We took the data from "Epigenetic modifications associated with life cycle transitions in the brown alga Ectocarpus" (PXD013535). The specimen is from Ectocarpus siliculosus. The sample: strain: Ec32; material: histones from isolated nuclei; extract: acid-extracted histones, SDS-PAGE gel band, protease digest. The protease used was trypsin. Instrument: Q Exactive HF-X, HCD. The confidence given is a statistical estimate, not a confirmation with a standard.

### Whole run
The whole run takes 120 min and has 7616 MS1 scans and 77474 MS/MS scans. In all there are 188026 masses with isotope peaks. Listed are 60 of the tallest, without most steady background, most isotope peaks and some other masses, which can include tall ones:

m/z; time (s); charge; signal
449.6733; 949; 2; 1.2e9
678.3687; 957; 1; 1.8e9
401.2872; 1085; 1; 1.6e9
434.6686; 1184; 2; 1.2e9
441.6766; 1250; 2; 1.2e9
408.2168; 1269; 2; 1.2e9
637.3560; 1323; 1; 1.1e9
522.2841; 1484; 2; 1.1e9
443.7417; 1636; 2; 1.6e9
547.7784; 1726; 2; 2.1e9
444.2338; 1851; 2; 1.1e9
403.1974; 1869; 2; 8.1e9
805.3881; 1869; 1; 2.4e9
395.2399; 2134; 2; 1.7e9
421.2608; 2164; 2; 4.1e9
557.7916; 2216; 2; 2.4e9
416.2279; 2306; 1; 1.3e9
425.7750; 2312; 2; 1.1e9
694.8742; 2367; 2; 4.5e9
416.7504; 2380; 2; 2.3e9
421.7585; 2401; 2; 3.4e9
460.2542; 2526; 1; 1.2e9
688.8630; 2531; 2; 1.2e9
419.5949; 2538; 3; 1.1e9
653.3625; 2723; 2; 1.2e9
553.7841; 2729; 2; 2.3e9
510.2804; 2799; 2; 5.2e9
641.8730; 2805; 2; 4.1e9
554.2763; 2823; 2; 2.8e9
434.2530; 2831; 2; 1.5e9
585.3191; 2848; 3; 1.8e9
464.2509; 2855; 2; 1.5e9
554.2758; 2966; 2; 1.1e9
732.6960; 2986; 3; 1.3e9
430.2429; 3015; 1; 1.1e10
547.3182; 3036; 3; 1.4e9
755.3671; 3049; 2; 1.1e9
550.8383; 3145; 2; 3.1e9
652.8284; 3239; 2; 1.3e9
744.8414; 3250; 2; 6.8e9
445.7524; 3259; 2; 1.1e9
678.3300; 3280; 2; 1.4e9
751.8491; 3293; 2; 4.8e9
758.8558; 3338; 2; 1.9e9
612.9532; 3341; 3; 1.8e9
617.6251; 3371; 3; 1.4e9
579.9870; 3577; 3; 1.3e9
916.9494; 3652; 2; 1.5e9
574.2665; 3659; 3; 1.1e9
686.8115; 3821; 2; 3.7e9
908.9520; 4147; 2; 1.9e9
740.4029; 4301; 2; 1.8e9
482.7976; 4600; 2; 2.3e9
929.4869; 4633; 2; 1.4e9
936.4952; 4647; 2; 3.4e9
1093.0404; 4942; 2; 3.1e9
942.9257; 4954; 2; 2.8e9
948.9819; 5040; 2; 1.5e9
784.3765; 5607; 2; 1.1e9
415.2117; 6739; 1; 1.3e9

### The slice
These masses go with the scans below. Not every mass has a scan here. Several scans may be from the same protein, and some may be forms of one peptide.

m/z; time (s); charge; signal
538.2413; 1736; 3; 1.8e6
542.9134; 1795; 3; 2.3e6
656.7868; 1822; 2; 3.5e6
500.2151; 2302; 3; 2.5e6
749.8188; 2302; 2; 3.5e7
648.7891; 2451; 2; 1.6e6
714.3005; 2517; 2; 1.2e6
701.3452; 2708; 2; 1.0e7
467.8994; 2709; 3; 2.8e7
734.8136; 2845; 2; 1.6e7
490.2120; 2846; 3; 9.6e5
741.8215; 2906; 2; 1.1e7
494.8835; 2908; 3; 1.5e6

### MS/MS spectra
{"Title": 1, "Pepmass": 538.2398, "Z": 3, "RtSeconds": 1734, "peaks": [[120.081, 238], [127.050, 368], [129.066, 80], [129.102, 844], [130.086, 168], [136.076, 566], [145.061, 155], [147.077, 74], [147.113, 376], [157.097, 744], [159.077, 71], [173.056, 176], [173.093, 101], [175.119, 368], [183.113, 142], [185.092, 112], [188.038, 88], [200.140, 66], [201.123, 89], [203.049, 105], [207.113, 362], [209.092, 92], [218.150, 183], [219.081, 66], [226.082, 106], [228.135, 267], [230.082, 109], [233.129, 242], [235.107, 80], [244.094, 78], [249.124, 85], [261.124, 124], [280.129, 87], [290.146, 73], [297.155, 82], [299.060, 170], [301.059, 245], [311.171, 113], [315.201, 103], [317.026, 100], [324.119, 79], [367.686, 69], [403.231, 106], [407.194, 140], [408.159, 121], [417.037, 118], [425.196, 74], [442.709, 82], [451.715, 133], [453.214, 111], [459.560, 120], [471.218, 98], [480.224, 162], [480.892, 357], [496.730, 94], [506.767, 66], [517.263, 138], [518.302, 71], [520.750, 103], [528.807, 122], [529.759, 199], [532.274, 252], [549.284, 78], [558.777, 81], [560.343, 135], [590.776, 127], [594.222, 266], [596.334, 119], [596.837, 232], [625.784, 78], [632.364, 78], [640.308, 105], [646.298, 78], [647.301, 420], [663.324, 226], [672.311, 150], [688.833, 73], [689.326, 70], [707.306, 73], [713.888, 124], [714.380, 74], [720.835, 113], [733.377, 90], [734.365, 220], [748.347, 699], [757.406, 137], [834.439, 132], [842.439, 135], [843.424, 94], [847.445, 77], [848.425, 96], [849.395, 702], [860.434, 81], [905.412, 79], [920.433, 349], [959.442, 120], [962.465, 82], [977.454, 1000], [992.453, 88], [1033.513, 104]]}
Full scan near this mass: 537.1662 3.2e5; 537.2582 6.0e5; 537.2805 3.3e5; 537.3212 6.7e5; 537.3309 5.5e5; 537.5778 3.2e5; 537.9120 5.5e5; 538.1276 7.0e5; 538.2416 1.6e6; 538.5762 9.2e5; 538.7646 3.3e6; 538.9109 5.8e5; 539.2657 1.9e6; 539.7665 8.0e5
Candidates:
- GDPYM[Oxidation]ADIANNC[Carbamidomethyl]KK: high, 99%
Source protein: Photosystem II 11 kDa protein (PSB, D8LJ72)
Peak assignments:
y1	147.11
y4	549.28
y5	663.32
y6	734.37
y6²⁺	367.69
y7	847.45
y8	962.47
y9	1033.51
y9²⁺	517.26
y10²⁺	590.78
y11²⁺	672.31
y12²⁺	720.84
y12³⁺	480.89
b2	173.06
y1-H2O	129.10
y1-NH3	130.09
y5-NH3	646.30
y10-CH4SO²⁺	558.78
y11-CH4SO²⁺	640.31
y12-CH4SO²⁺	688.83
a2	145.06
imm. Y	136.08
Probably mixed in: VGATTDEIDR/2 at m/z 538.76, with b2 157.10, y1 175.12, b3 228.14, y2 290.15, y3 403.23, y4 532.27, y5 647.30, y6 748.35, y7 849.40, y8 920.43, y9 977.45

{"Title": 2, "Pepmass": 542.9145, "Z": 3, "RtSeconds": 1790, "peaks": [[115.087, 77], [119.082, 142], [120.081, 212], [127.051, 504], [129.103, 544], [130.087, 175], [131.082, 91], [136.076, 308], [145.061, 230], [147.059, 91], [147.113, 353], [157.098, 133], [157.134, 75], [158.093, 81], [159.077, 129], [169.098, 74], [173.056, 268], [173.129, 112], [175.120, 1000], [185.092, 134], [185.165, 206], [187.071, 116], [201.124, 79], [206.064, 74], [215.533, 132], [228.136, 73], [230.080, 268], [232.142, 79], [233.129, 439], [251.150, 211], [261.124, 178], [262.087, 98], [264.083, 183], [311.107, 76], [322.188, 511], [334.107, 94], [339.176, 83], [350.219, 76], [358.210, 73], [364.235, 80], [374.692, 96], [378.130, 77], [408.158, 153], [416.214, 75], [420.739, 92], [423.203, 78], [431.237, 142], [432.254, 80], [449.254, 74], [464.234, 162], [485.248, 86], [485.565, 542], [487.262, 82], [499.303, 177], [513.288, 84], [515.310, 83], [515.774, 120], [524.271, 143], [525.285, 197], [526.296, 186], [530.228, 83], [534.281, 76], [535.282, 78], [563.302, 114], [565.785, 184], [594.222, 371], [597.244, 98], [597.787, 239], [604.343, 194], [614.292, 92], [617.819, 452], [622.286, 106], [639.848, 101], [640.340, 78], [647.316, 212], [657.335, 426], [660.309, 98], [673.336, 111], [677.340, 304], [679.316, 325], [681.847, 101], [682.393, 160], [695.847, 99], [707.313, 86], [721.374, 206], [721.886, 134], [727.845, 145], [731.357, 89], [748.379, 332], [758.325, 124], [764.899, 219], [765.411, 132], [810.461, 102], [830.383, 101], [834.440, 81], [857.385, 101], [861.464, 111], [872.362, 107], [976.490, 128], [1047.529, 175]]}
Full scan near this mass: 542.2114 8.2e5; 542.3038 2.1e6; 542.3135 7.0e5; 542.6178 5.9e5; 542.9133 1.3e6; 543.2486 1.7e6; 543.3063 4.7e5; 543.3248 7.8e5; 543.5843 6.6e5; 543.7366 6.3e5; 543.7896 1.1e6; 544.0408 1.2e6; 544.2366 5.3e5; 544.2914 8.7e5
Compared with scan 1, the neutral mass is about 14.02 Da heavier. Recurring here: scan 1's b2 and y1. Shifted by that mass, divided by the ion's charge: scan 1's y4 to 563.30, y5 to 677.34, y6 to 748.38, y6²⁺ to 374.69, y7 to 861.46.
Candidates:
- GDPYM[Oxidation]ADIANNC[Propionamide]KK: medium, 75%
Source protein: Photosystem II 11 kDa protein (PSB, D8LJ72), if the peptide is right
Peak assignments:
y1	147.11
y3	449.25
y4	563.30
y5	677.34
y5²⁺	339.18
y6	748.38
y6²⁺	374.69
y7	861.46
y7²⁺	431.24
y8	976.49
y9	1047.53
y9²⁺	524.27
y10²⁺	597.79
y11²⁺	679.32
y12²⁺	727.85
y12³⁺	485.57
b2	173.06
y1-H2O	129.10
y1-NH3	130.09
y5-NH3	660.31
y6-NH3	731.36
y10-CH4SO²⁺	565.79
y11-CH4SO²⁺	647.32
y12-CH4SO²⁺	695.85
a2	145.06
internal M[Oxidation]AD	334.11
internal PYM[Oxidation]	408.16
internal PYM[Oxidation]AD	594.22
internal PYM[Oxidation]ADI	707.31
imm. Y	136.08

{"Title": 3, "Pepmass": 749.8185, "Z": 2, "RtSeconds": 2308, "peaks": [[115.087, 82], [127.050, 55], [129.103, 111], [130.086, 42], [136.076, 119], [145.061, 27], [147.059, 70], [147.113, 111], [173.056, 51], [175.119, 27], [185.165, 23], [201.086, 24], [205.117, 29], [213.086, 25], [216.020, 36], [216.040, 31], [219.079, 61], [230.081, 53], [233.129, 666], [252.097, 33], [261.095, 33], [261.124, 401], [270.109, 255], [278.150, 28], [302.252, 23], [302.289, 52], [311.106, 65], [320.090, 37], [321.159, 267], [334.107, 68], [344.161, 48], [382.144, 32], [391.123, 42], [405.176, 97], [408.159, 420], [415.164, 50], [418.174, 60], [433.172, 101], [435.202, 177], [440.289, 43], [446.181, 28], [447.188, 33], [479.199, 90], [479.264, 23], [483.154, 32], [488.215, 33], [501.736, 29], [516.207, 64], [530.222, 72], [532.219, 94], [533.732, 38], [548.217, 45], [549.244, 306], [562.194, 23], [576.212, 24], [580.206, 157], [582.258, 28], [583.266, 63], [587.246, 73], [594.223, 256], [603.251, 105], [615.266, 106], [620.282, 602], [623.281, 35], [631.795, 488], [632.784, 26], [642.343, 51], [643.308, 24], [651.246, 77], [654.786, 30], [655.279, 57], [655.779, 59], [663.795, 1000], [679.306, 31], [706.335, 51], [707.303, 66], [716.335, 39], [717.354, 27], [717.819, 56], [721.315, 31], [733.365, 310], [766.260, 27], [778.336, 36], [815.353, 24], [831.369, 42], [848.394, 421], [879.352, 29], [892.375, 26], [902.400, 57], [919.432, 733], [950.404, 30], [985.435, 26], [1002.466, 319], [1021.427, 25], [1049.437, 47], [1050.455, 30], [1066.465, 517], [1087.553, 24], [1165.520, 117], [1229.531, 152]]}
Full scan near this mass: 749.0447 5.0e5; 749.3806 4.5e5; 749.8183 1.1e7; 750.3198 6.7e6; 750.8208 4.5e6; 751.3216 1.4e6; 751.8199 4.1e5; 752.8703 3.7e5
Against scan 1, this peptide measures about 114.08 Da lighter. Recurring here: that scan's b2 and y1. Shifted by that mass: scan 1's y4 to 435.20 (y3 here), y5 to 549.24 (y4 here), y6 to 620.28 (y5 here), y7 to 733.37 (y6 here), y8 to 848.39 (y7 here).
Candidates:
- GDPYM[Oxidation]ADIANNC[Propionamide]K: fairly high, 90%
Source protein: Photosystem II 11 kDa protein (PSB, D8LJ72)
Peak assignments:
y1	147.11
y2	321.16
y3	435.20
y4	549.24
y5	620.28
y6	733.37
y7	848.39
y8	919.43
y9	1066.47
y9²⁺	533.73
y10	1229.53
y10²⁺	615.27
y11²⁺	663.80
y12²⁺	721.32
b2	173.06
b3	270.11
b4	433.17
b5	580.21
b6	651.25
b8	879.35
y1-H2O	129.10
y1-NH3	130.09
y3-NH3	418.17
y4-NH3	532.22
y5-NH3	603.25
y6-NH3	716.34
y7-NH3	831.37
y8-NH3	902.40
y9-CH4SO	1002.47
y9-NH3	1049.44
y9-CH4SO²⁺	501.74
y10-CH4SO²⁺	583.27
y11-CH4SO²⁺	631.80
y11-H2O²⁺	654.79
y11-NH3²⁺	655.28
b3-H2O	252.10
b4-H2O	415.16
b5-CH4SO	516.21
b5-H2O	562.19
b6-CH4SO	587.25
b8-CH4SO	815.35
a2	145.06
a4	405.18
p-CH4SO²⁺	717.82
internal DP	213.09
internal M[Oxidation]A	219.08
internal PY-CO	233.13
internal PY	261.12
internal YM[Oxidation]	311.11
internal M[Oxidation]AD	334.11
internal YM[Oxidation]A	382.14
internal PYM[Oxidation]	408.16
internal M[Oxidation]ADI	447.19
internal PYM[Oxidation]A	479.20
internal PYM[Oxidation]AD	594.22
internal PYM[Oxidation]ADI	707.30
imm. Y	136.08
y11-NH3²⁺ 13C	655.78

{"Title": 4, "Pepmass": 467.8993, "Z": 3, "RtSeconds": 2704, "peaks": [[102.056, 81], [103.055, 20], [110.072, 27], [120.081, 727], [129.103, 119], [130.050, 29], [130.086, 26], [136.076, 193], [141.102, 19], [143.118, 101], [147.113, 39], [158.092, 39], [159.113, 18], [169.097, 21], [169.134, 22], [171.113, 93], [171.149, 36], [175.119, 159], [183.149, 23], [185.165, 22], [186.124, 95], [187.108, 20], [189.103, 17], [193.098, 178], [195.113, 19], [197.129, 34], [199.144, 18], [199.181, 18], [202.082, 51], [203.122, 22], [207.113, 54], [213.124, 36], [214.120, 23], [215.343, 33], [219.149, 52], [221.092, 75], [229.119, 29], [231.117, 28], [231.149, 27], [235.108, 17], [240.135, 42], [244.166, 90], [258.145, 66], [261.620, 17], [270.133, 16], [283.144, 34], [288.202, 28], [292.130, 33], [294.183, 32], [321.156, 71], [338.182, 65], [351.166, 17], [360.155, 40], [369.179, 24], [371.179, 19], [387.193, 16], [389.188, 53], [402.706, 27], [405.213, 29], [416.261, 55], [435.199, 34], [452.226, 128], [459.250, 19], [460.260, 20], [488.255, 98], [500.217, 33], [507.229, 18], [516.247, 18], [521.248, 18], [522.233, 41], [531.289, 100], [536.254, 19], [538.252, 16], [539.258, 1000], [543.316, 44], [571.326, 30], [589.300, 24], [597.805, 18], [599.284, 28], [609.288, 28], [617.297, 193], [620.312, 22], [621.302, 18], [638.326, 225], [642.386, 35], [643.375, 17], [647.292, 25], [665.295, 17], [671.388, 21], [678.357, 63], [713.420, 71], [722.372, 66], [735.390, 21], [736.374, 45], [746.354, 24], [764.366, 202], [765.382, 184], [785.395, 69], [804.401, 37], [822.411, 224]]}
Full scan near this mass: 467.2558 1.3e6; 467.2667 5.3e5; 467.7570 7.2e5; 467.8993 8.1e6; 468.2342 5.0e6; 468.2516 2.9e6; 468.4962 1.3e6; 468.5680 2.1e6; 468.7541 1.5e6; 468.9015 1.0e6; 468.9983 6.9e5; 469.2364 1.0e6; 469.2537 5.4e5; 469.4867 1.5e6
Candidates:
- KEMVEFVSNYR: high, 99%
Source protein: Photosystem II 11 kDa protein (PSB, D8LJ72)
Peak assignments:
y1	175.12
y2	338.18
y3	452.23
y4	539.26
y4²⁺	270.13
y5	638.33
y6	785.40
b2	258.15
b3	389.19
b4	488.26
b5	617.30
b6	764.37
y1-NH3	158.09
y2-NH3	321.16
y3-NH3	435.20
y4-H2O	521.25
y4-NH3	522.23
y4-NH3²⁺	261.62
y5-H2O	620.31
y5-NH3	621.30
b2-H2O	240.14
b3-H2O	371.18
b5-H2O	599.28
b6-H2O	746.35
a4	460.26
a5	589.30
a6	736.37
internal VS-CO	159.11
internal VS-H2O	169.10
internal VS	187.11
internal SN	202.08
internal MV-CO	203.12
internal VE	229.12
internal MV	231.12
internal MVEF	507.23
imm. E	102.06
imm. F	120.08
imm. Y	136.08

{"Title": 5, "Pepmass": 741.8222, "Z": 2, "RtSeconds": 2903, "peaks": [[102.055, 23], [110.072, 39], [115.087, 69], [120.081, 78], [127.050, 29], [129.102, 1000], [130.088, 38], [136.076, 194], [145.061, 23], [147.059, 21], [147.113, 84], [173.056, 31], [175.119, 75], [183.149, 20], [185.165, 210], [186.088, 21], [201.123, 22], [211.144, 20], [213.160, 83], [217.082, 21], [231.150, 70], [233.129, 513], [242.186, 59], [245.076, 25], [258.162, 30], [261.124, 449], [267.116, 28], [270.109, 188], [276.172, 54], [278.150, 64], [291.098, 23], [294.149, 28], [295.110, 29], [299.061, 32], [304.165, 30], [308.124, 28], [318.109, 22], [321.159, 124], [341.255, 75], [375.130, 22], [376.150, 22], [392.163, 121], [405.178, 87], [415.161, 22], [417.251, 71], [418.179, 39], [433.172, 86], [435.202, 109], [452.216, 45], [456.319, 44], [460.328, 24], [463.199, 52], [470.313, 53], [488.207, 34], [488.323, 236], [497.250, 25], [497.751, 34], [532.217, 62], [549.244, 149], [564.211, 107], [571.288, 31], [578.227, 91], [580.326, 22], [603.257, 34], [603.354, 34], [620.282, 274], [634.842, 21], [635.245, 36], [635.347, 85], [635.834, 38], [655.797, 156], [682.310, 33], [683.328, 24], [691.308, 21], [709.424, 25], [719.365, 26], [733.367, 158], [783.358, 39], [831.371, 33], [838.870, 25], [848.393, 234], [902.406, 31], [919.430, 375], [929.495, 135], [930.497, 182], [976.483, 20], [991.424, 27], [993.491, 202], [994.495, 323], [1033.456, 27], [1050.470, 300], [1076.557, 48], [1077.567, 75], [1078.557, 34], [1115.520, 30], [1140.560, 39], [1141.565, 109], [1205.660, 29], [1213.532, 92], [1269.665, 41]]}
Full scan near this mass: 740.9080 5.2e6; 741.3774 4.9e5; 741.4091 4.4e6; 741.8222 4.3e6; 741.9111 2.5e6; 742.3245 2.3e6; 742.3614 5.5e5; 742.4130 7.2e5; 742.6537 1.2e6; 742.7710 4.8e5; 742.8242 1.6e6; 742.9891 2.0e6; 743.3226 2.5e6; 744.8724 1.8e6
Compared with scan 3, this peptide measures about 15.99 Da lighter. The peaks in common include that scan's y1, y2, y3, y4, y5, y6, y7 and y8. Moved by the same mass, divided by the ion's charge: that scan's b5 to 564.21, b6 to 635.25, y9 to 1050.47, y10 to 1213.53, y11²⁺ to 655.80.
Candidates:
- GDPYMADIANNC[Propionamide]K: fairly high, 90%
Source protein: Photosystem II 11 kDa protein (PSB, D8LJ72)
Peak assignments:
y1	147.11
y2	321.16
y3	435.20
y4	549.24
y5	620.28
y6	733.37
y7	848.39
y8	919.43
y9	1050.47
y10	1213.53
y11²⁺	655.80
b2	173.06
b3	270.11
b4	433.17
b5	564.21
b6	635.25
y1-H2O	129.10
y1-NH3	130.09
y3-NH3	418.18
y4-NH3	532.22
y5-NH3	603.26
y7-NH3	831.37
y8-NH3	902.41
b4-H2O	415.16
a2	145.06
a4	405.18
internal DPY	376.15
internal PYM	392.16
internal PYMA	463.20
internal PYMAD	578.23
internal PYMADI	691.31
imm. Y	136.08

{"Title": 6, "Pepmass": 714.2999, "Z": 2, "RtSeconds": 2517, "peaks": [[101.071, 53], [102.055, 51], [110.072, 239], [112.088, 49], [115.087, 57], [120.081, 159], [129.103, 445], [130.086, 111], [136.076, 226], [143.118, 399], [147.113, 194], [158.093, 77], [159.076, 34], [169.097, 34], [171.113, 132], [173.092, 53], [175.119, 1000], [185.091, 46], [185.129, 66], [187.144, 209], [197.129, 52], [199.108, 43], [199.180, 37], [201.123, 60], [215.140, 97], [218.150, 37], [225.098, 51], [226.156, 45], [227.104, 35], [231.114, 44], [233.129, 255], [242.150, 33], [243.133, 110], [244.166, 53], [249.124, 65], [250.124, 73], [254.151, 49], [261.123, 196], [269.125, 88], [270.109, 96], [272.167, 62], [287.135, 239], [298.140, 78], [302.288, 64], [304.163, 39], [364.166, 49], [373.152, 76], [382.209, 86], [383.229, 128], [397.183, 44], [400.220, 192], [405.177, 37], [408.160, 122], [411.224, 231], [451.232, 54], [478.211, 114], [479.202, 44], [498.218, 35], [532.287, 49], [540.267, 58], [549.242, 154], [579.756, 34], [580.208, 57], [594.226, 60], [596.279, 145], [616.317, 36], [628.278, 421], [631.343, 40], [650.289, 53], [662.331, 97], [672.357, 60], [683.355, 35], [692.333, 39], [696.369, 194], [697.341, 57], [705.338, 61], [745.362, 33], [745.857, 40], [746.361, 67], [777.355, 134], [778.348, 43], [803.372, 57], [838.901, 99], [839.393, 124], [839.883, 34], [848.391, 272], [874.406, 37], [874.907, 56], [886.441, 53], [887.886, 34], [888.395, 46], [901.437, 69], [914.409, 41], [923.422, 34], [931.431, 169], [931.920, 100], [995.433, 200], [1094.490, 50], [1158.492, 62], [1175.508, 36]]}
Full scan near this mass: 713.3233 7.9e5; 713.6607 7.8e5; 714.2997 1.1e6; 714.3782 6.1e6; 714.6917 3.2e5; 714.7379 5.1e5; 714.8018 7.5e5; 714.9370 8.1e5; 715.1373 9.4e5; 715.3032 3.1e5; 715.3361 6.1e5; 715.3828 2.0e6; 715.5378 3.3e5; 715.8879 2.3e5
Against scan 3, this peptide measures about 71.04 Da lighter. Recurring here: scan 3's b3, b5 and y1. Moved by the same mass: that scan's y2 to 250.12, y3 to 364.17, y4 to 478.21, y5 to 549.24, y6 to 662.33.
Candidates:
- GDPYM[Oxidation]ADIANNCK: high, 99%
Source protein: Photosystem II 11 kDa protein (PSB, D8LJ72)
Peak assignments:
y1	147.11
y2	250.12
y3	364.17
y4	478.21
y5	549.24
y6	662.33
y7	777.36
y8	848.39
y9	995.43
y9²⁺	498.22
y10	1158.49
y10²⁺	579.76
y11²⁺	628.28
b3	270.11
b5	580.21
y1-H2O	129.10
y1-NH3	130.09
y9-CH4SO	931.43
y10-CH4SO	1094.49
y11-CH4SO²⁺	596.28
internal PYM[Oxidation]	408.16
internal PYM[Oxidation]AD	594.23
imm. Y	136.08

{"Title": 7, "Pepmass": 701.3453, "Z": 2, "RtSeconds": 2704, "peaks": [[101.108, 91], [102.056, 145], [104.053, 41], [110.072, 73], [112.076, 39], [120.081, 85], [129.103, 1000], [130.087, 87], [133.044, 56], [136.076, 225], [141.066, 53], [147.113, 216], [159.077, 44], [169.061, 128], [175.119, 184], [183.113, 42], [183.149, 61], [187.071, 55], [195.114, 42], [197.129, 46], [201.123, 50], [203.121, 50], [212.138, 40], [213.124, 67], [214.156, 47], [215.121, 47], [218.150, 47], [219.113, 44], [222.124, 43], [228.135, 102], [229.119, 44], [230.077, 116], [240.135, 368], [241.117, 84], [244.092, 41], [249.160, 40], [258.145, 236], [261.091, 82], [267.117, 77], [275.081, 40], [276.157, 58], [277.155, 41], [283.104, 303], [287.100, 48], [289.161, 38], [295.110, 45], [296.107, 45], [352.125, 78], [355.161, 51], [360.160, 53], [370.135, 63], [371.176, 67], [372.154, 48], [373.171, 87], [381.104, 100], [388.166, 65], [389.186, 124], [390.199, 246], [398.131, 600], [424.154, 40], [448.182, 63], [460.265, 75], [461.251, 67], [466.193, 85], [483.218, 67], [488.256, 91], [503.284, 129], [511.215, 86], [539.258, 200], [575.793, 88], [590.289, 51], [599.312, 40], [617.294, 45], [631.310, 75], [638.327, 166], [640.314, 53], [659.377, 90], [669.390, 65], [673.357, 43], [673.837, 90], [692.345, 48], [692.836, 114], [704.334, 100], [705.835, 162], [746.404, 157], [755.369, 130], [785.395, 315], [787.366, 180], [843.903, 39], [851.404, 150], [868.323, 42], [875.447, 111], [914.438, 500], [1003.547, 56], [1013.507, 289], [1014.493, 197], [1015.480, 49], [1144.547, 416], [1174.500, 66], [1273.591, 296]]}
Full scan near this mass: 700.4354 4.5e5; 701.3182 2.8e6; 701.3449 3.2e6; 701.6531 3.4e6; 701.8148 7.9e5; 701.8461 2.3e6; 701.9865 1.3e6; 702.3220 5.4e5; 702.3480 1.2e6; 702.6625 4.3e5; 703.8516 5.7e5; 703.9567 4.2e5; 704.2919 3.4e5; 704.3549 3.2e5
The same neutral mass as scan 4, in a different charge state and at about the same time. Shared peaks include that scan's b2, b3, b4, b5, y1, y4, y5 and y6.
Candidates:
- KEMVEFVSNYR: high, 99%
Source protein: Photosystem II 11 kDa protein (PSB, D8LJ72)
Peak assignments:
y1	175.12
y4	539.26
y5	638.33
y6	785.40
y7	914.44
y8	1013.51
y9	1144.55
y10	1273.59
b2	258.15
b3	389.19
b4	488.26
b5	617.29
b2-H2O	240.14
b2-NH3	241.12
b3-H2O	371.18
a1	101.11
p-H2O²⁺	692.35
p-NH3²⁺	692.84
internal EMV	360.16
imm. E	102.06
imm. M	104.05
imm. F	120.08
imm. Y	136.08
Probably mixed in: EGNDLYMEM[Oxidation]KESGVINEK/3 at m/z 701.32, with y1 147.11, b2 187.07, y2 276.16, y3 390.20, y4 503.28, y6 659.38, y7 746.40, y8 875.45, y9 1003.55

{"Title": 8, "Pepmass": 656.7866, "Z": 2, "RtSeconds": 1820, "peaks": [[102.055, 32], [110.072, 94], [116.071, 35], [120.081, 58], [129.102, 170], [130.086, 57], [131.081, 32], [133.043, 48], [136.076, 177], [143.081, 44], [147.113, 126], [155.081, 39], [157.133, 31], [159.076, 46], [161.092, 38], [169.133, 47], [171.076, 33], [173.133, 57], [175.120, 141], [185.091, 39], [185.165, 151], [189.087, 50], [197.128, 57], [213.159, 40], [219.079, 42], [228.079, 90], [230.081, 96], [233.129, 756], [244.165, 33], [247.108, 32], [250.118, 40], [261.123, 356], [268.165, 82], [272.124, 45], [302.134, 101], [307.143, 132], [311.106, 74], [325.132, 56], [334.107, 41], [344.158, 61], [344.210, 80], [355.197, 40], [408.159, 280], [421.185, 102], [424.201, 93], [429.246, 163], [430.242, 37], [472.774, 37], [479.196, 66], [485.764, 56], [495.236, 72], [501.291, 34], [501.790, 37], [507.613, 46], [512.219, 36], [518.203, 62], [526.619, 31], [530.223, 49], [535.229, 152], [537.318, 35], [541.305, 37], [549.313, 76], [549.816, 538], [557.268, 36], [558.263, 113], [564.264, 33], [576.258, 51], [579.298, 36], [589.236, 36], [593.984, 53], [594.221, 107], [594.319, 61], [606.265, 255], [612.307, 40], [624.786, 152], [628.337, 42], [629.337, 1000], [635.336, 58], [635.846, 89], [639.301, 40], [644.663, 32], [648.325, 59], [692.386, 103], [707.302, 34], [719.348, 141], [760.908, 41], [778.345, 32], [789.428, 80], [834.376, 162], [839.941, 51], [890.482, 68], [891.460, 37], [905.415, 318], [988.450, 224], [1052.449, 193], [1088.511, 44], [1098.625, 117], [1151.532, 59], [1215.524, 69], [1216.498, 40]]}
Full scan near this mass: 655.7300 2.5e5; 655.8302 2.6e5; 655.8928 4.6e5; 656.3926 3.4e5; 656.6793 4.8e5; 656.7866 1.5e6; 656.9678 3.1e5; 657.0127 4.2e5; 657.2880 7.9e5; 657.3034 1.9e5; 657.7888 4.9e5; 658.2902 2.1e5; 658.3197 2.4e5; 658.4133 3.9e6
Candidates:
- PYM[Oxidation]ADIANNC[Carbamidomethyl]K: high, 99%
Source protein: Photosystem II 11 kDa protein (PSB, D8LJ72)
Peak assignments:
y1	147.11
y2	307.14
y3	421.19
y4	535.23
y5	606.27
y6	719.35
y7	834.38
y8	905.42
y9	1052.45
y10	1215.52
b2	261.12
b3	408.16
b4	479.20
b5	594.22
b6	707.30
b7	778.35
y1-H2O	129.10
y1-NH3	130.09
y4-NH3	518.20
y5-NH3	589.24
y9-CH4SO	988.45
b3-CH4SO	344.16
b5-CH4SO	530.22
a2	233.13
p-CH4SO²⁺	624.79
internal M[Oxidation]AD	334.11
imm. C(cam)	133.04
imm. Y	136.08

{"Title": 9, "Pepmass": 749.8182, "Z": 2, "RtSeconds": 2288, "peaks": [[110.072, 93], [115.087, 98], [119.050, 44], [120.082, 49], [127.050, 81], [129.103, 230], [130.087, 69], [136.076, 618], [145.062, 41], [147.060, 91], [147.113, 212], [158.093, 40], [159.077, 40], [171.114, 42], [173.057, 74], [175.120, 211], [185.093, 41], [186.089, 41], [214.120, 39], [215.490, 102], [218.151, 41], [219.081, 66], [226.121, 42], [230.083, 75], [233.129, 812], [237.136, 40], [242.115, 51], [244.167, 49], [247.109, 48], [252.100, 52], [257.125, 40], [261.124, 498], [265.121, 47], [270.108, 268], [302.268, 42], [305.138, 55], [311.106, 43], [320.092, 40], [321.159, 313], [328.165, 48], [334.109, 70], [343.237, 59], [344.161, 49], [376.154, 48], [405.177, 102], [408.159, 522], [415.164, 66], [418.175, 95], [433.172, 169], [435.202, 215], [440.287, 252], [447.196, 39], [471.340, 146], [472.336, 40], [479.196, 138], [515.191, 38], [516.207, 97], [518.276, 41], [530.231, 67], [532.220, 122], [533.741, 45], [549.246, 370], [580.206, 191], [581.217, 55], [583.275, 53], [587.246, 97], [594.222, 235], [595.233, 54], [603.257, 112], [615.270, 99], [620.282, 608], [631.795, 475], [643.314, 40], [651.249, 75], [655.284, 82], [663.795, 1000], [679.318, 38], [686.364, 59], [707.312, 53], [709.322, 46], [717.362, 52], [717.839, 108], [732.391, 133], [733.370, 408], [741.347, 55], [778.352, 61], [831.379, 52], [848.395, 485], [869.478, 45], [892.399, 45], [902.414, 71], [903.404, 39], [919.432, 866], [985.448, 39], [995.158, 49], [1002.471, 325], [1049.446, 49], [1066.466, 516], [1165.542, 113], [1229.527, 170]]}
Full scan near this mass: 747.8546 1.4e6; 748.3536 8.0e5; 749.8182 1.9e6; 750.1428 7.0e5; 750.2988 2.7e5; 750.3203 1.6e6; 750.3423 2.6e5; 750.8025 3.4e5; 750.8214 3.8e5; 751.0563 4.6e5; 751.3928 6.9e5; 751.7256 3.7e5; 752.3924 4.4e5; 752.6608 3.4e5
Same precursor as scan 3 and at about the same time. The peaks in common include scan 3's y6, y7, y8, y9, y9²⁺, y10, y10²⁺ and y11²⁺.
Candidates:
- GDPYM[Oxidation]ADIANNC[Propionamide]K: medium, 75%
Source protein: Photosystem II 11 kDa protein (PSB, D8LJ72), if the peptide is right
Peak assignments:
y1	147.11
y2	321.16
y3	435.20
y4	549.25
y5	620.28
y6	733.37
y7	848.40
y8	919.43
y9	1066.47
y9²⁺	533.74
y10	1229.53
y10²⁺	615.27
y11²⁺	663.80
b2	173.06
b3	270.11
b4	433.17
b5	580.21
b6	651.25
y1-H2O	129.10
y1-NH3	130.09
y3-NH3	418.18
y4-NH3	532.22
y5-NH3	603.26
y8-NH3	902.41
y9-CH4SO	1002.47
y9-NH3	1049.45
y11-CH4SO²⁺	631.80
y11-NH3²⁺	655.28
b3-H2O	252.10
b4-H2O	415.16
b5-CH4SO	516.21
b6-CH4SO	587.25
a2	145.06
a3	242.12
a4	405.18
internal AN-CO	158.09
internal AN	186.09
internal M[Oxidation]A	219.08
internal PY-CO	233.13
internal PY	261.12
internal YM[Oxidation]	311.11
internal M[Oxidation]AD	334.11
internal DPY	376.15
internal PYM[Oxidation]	408.16
internal PYM[Oxidation]A	479.20
internal PYM[Oxidation]AD	594.22
internal PYM[Oxidation]ADI	707.31
imm. Y	136.08

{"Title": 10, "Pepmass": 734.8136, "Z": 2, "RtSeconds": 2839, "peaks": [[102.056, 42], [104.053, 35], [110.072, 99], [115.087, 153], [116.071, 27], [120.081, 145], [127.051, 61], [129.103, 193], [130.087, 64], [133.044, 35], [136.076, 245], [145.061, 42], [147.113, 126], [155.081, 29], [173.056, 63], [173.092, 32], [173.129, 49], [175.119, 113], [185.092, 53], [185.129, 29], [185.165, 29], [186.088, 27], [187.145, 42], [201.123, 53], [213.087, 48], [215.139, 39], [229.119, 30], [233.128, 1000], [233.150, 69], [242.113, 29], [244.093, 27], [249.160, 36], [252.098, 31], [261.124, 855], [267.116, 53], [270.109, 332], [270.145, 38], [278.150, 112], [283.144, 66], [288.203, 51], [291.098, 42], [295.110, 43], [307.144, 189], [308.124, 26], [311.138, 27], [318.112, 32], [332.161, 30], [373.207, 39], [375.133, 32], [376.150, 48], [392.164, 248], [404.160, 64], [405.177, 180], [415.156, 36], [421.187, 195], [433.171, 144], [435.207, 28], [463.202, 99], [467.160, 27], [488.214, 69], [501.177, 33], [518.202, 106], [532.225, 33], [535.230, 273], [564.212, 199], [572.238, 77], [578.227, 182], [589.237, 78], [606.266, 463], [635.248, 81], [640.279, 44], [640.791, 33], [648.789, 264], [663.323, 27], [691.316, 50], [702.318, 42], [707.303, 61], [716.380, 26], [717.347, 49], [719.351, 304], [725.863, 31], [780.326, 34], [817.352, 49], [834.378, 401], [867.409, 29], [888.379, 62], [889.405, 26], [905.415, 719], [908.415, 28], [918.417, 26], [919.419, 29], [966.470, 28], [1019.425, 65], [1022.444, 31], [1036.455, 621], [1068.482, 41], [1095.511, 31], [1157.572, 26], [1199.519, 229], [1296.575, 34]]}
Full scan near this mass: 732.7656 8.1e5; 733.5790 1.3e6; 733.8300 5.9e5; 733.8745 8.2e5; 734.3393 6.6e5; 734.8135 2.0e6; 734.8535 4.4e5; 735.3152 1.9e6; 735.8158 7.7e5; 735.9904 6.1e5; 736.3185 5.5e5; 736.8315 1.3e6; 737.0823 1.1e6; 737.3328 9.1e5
Relative to scan 5, this peptide measures about 14.02 Da lighter. Recurring here: that scan's b2, b3, b4, b5, b6 and y1. Shifted by that mass: scan 5's y2 to 307.14, y3 to 421.19, y4 to 535.23, y5 to 606.27, y6 to 719.35.
Candidates:
- GDPYMADIANNC[Carbamidomethyl]K: high, 99%
Source protein: Photosystem II 11 kDa protein (PSB, D8LJ72)
Peak assignments:
y1	147.11
y2	307.14
y3	421.19
y4	535.23
y5	606.27
y6	719.35
y7	834.38
y8	905.42
y9	1036.46
y10	1199.52
y11	1296.58
y11²⁺	648.79
b2	173.06
b3	270.11
b4	433.17
b5	564.21
b6	635.25
y1-H2O	129.10
y1-NH3	130.09
y3-NH3	404.16
y4-NH3	518.20
y5-NH3	589.24
y6-NH3	702.32
y7-NH3	817.35
y9-NH3	1019.43
y11-NH3²⁺	640.28
b3-H2O	252.10
a2	145.06
a3	242.11
a4	405.18
internal DP-CO	185.09
internal IA	185.13
internal AN	186.09
internal DI-CO	201.12
internal DP	213.09
internal DI	229.12
internal PY-CO	233.13
internal PY	261.12
internal YM-CO	267.12
internal YM	295.11
internal MAD	318.11
internal DPY	376.15
internal PYM	392.16
internal PYMA	463.20
internal PYMAD	578.23
internal PYMADI	691.32
imm. M	104.05
imm. C(cam)	133.04
imm. Y	136.08

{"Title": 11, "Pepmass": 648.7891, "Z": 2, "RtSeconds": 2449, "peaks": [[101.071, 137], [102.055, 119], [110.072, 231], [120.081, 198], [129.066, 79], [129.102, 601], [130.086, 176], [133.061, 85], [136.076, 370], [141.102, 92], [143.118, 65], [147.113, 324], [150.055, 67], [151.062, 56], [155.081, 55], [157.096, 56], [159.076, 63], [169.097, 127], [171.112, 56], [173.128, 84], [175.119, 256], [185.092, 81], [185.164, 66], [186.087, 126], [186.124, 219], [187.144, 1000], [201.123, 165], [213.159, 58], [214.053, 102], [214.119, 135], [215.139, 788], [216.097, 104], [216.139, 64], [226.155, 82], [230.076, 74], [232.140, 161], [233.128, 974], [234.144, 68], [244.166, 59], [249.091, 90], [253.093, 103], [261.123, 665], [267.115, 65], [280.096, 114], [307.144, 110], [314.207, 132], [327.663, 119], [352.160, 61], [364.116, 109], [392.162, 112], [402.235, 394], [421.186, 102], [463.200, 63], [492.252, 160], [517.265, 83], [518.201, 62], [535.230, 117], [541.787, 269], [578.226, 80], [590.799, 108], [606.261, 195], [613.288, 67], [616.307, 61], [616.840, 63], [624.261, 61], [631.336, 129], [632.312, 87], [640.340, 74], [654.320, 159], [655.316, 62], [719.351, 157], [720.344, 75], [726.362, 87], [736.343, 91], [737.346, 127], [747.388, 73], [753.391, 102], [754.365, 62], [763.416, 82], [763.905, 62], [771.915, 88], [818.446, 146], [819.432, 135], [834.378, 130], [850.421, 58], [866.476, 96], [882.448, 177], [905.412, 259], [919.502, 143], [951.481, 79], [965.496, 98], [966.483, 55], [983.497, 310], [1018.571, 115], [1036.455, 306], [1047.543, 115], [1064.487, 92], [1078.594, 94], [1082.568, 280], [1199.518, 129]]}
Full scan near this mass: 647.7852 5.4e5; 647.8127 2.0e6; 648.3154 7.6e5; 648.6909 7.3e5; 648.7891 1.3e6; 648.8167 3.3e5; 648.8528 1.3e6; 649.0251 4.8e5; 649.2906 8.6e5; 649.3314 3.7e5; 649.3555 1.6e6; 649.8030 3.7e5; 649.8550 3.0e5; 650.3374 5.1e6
Compared with scan 8, the neutral mass is about 16.00 Da lighter. Shared peaks include that scan's y1, y2, y3, y4, y5, y6, y7 and y8. Shifted by that mass: that scan's b3 to 392.16, b4 to 463.20, b5 to 578.23, y9 to 1036.46, y10 to 1199.52.
Candidates:
- PYMADIANNC[Carbamidomethyl]K: high, 99%
Source protein: Photosystem II 11 kDa protein (PSB, D8LJ72)
Peak assignments:
y1	147.11
y2	307.14
y3	421.19
y4	535.23
y5	606.26
y6	719.35
y7	834.38
y8	905.41
y9	1036.46
y10	1199.52
b2	261.12
b3	392.16
b4	463.20
b5	578.23
y1-H2O	129.10
y1-NH3	130.09
y4-NH3	518.20
a2	233.13
imm. Y	136.08

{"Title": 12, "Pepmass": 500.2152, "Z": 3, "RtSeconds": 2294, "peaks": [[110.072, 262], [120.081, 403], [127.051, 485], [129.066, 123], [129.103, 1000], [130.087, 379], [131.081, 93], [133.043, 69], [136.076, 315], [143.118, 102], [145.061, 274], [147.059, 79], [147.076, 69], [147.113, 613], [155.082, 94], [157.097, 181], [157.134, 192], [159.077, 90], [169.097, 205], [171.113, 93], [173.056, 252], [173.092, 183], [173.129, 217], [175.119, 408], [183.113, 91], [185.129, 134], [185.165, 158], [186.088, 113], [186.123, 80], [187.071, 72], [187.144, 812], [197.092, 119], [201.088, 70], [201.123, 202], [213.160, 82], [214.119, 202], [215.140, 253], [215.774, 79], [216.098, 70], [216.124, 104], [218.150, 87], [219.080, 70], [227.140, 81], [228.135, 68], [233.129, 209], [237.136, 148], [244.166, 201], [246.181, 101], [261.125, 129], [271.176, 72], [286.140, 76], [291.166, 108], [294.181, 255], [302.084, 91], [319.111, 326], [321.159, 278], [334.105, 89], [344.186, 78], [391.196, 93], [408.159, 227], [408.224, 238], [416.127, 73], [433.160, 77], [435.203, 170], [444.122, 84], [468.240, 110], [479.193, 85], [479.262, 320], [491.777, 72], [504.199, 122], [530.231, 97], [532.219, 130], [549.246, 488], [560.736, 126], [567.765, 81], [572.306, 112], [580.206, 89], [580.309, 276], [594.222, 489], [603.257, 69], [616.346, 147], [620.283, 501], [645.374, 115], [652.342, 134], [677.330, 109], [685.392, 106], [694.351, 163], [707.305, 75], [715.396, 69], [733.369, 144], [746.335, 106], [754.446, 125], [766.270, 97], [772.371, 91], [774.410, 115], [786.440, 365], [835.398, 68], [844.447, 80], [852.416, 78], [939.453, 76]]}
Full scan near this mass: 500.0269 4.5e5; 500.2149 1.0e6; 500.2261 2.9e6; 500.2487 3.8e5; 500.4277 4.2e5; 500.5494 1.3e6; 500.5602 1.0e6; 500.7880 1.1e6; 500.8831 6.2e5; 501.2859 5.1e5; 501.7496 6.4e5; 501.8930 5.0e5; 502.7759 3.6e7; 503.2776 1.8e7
Same neutral mass as scan 3, in a different charge state and at about the same time. Recurring here: scan 3's b2, b5, y1, y2, y3, y4, y5 and y6.
Candidates:
- GDPYM[Oxidation]ADIANNC[Propionamide]K: medium, 70%
Source protein: Photosystem II 11 kDa protein (PSB, D8LJ72), if the peptide is right
Peak assignments:
y1	147.11
y2	321.16
y3	435.20
y4	549.25
y5	620.28
y6	733.37
b2	173.06
b5	580.21
b7	766.27
y1-H2O	129.10
y1-NH3	130.09
y4-NH3	532.22
y5-NH3	603.26
a2	145.06
internal M[Oxidation]AD	334.11
internal PYM[Oxidation]	408.16
internal PYM[Oxidation]A	479.19
internal PYM[Oxidation]AD	594.22
internal PYM[Oxidation]ADI	707.31
imm. Y	136.08

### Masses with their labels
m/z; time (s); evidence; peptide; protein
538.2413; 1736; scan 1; GDPYM[Oxidation]ADIANNC[Carbamidomethyl]KK; PSB
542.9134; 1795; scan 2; GDPYM[Oxidation]ADIANNC[Propionamide]KK (uncertain); PSB, if the peptide is right
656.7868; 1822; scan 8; PYM[Oxidation]ADIANNC[Carbamidomethyl]K; PSB
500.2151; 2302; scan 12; GDPYM[Oxidation]ADIANNC[Propionamide]K (uncertain); PSB, if the peptide is right
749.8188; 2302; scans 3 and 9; GDPYM[Oxidation]ADIANNC[Propionamide]K; PSB
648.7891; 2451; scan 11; PYMADIANNC[Carbamidomethyl]K; PSB
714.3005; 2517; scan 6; GDPYM[Oxidation]ADIANNCK; PSB
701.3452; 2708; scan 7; KEMVEFVSNYR; PSB
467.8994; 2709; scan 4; KEMVEFVSNYR; PSB
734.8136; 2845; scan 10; GDPYMADIANNC[Carbamidomethyl]K; PSB
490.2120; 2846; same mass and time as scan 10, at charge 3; GDPYMADIANNC[Carbamidomethyl]K; PSB
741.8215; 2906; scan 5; GDPYMADIANNC[Propionamide]K; PSB
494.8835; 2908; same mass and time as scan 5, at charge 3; GDPYMADIANNC[Propionamide]K; PSB

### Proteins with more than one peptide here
- Scans 1, 3, 4, 5, 6, 7, 8, 10 and 11: 4 peptides of Photosystem II 11 kDa protein (PSB, D8LJ72). These scans cover residues 126-149 of its 206 residues. Scans 2, 9 and 12 may belong here too.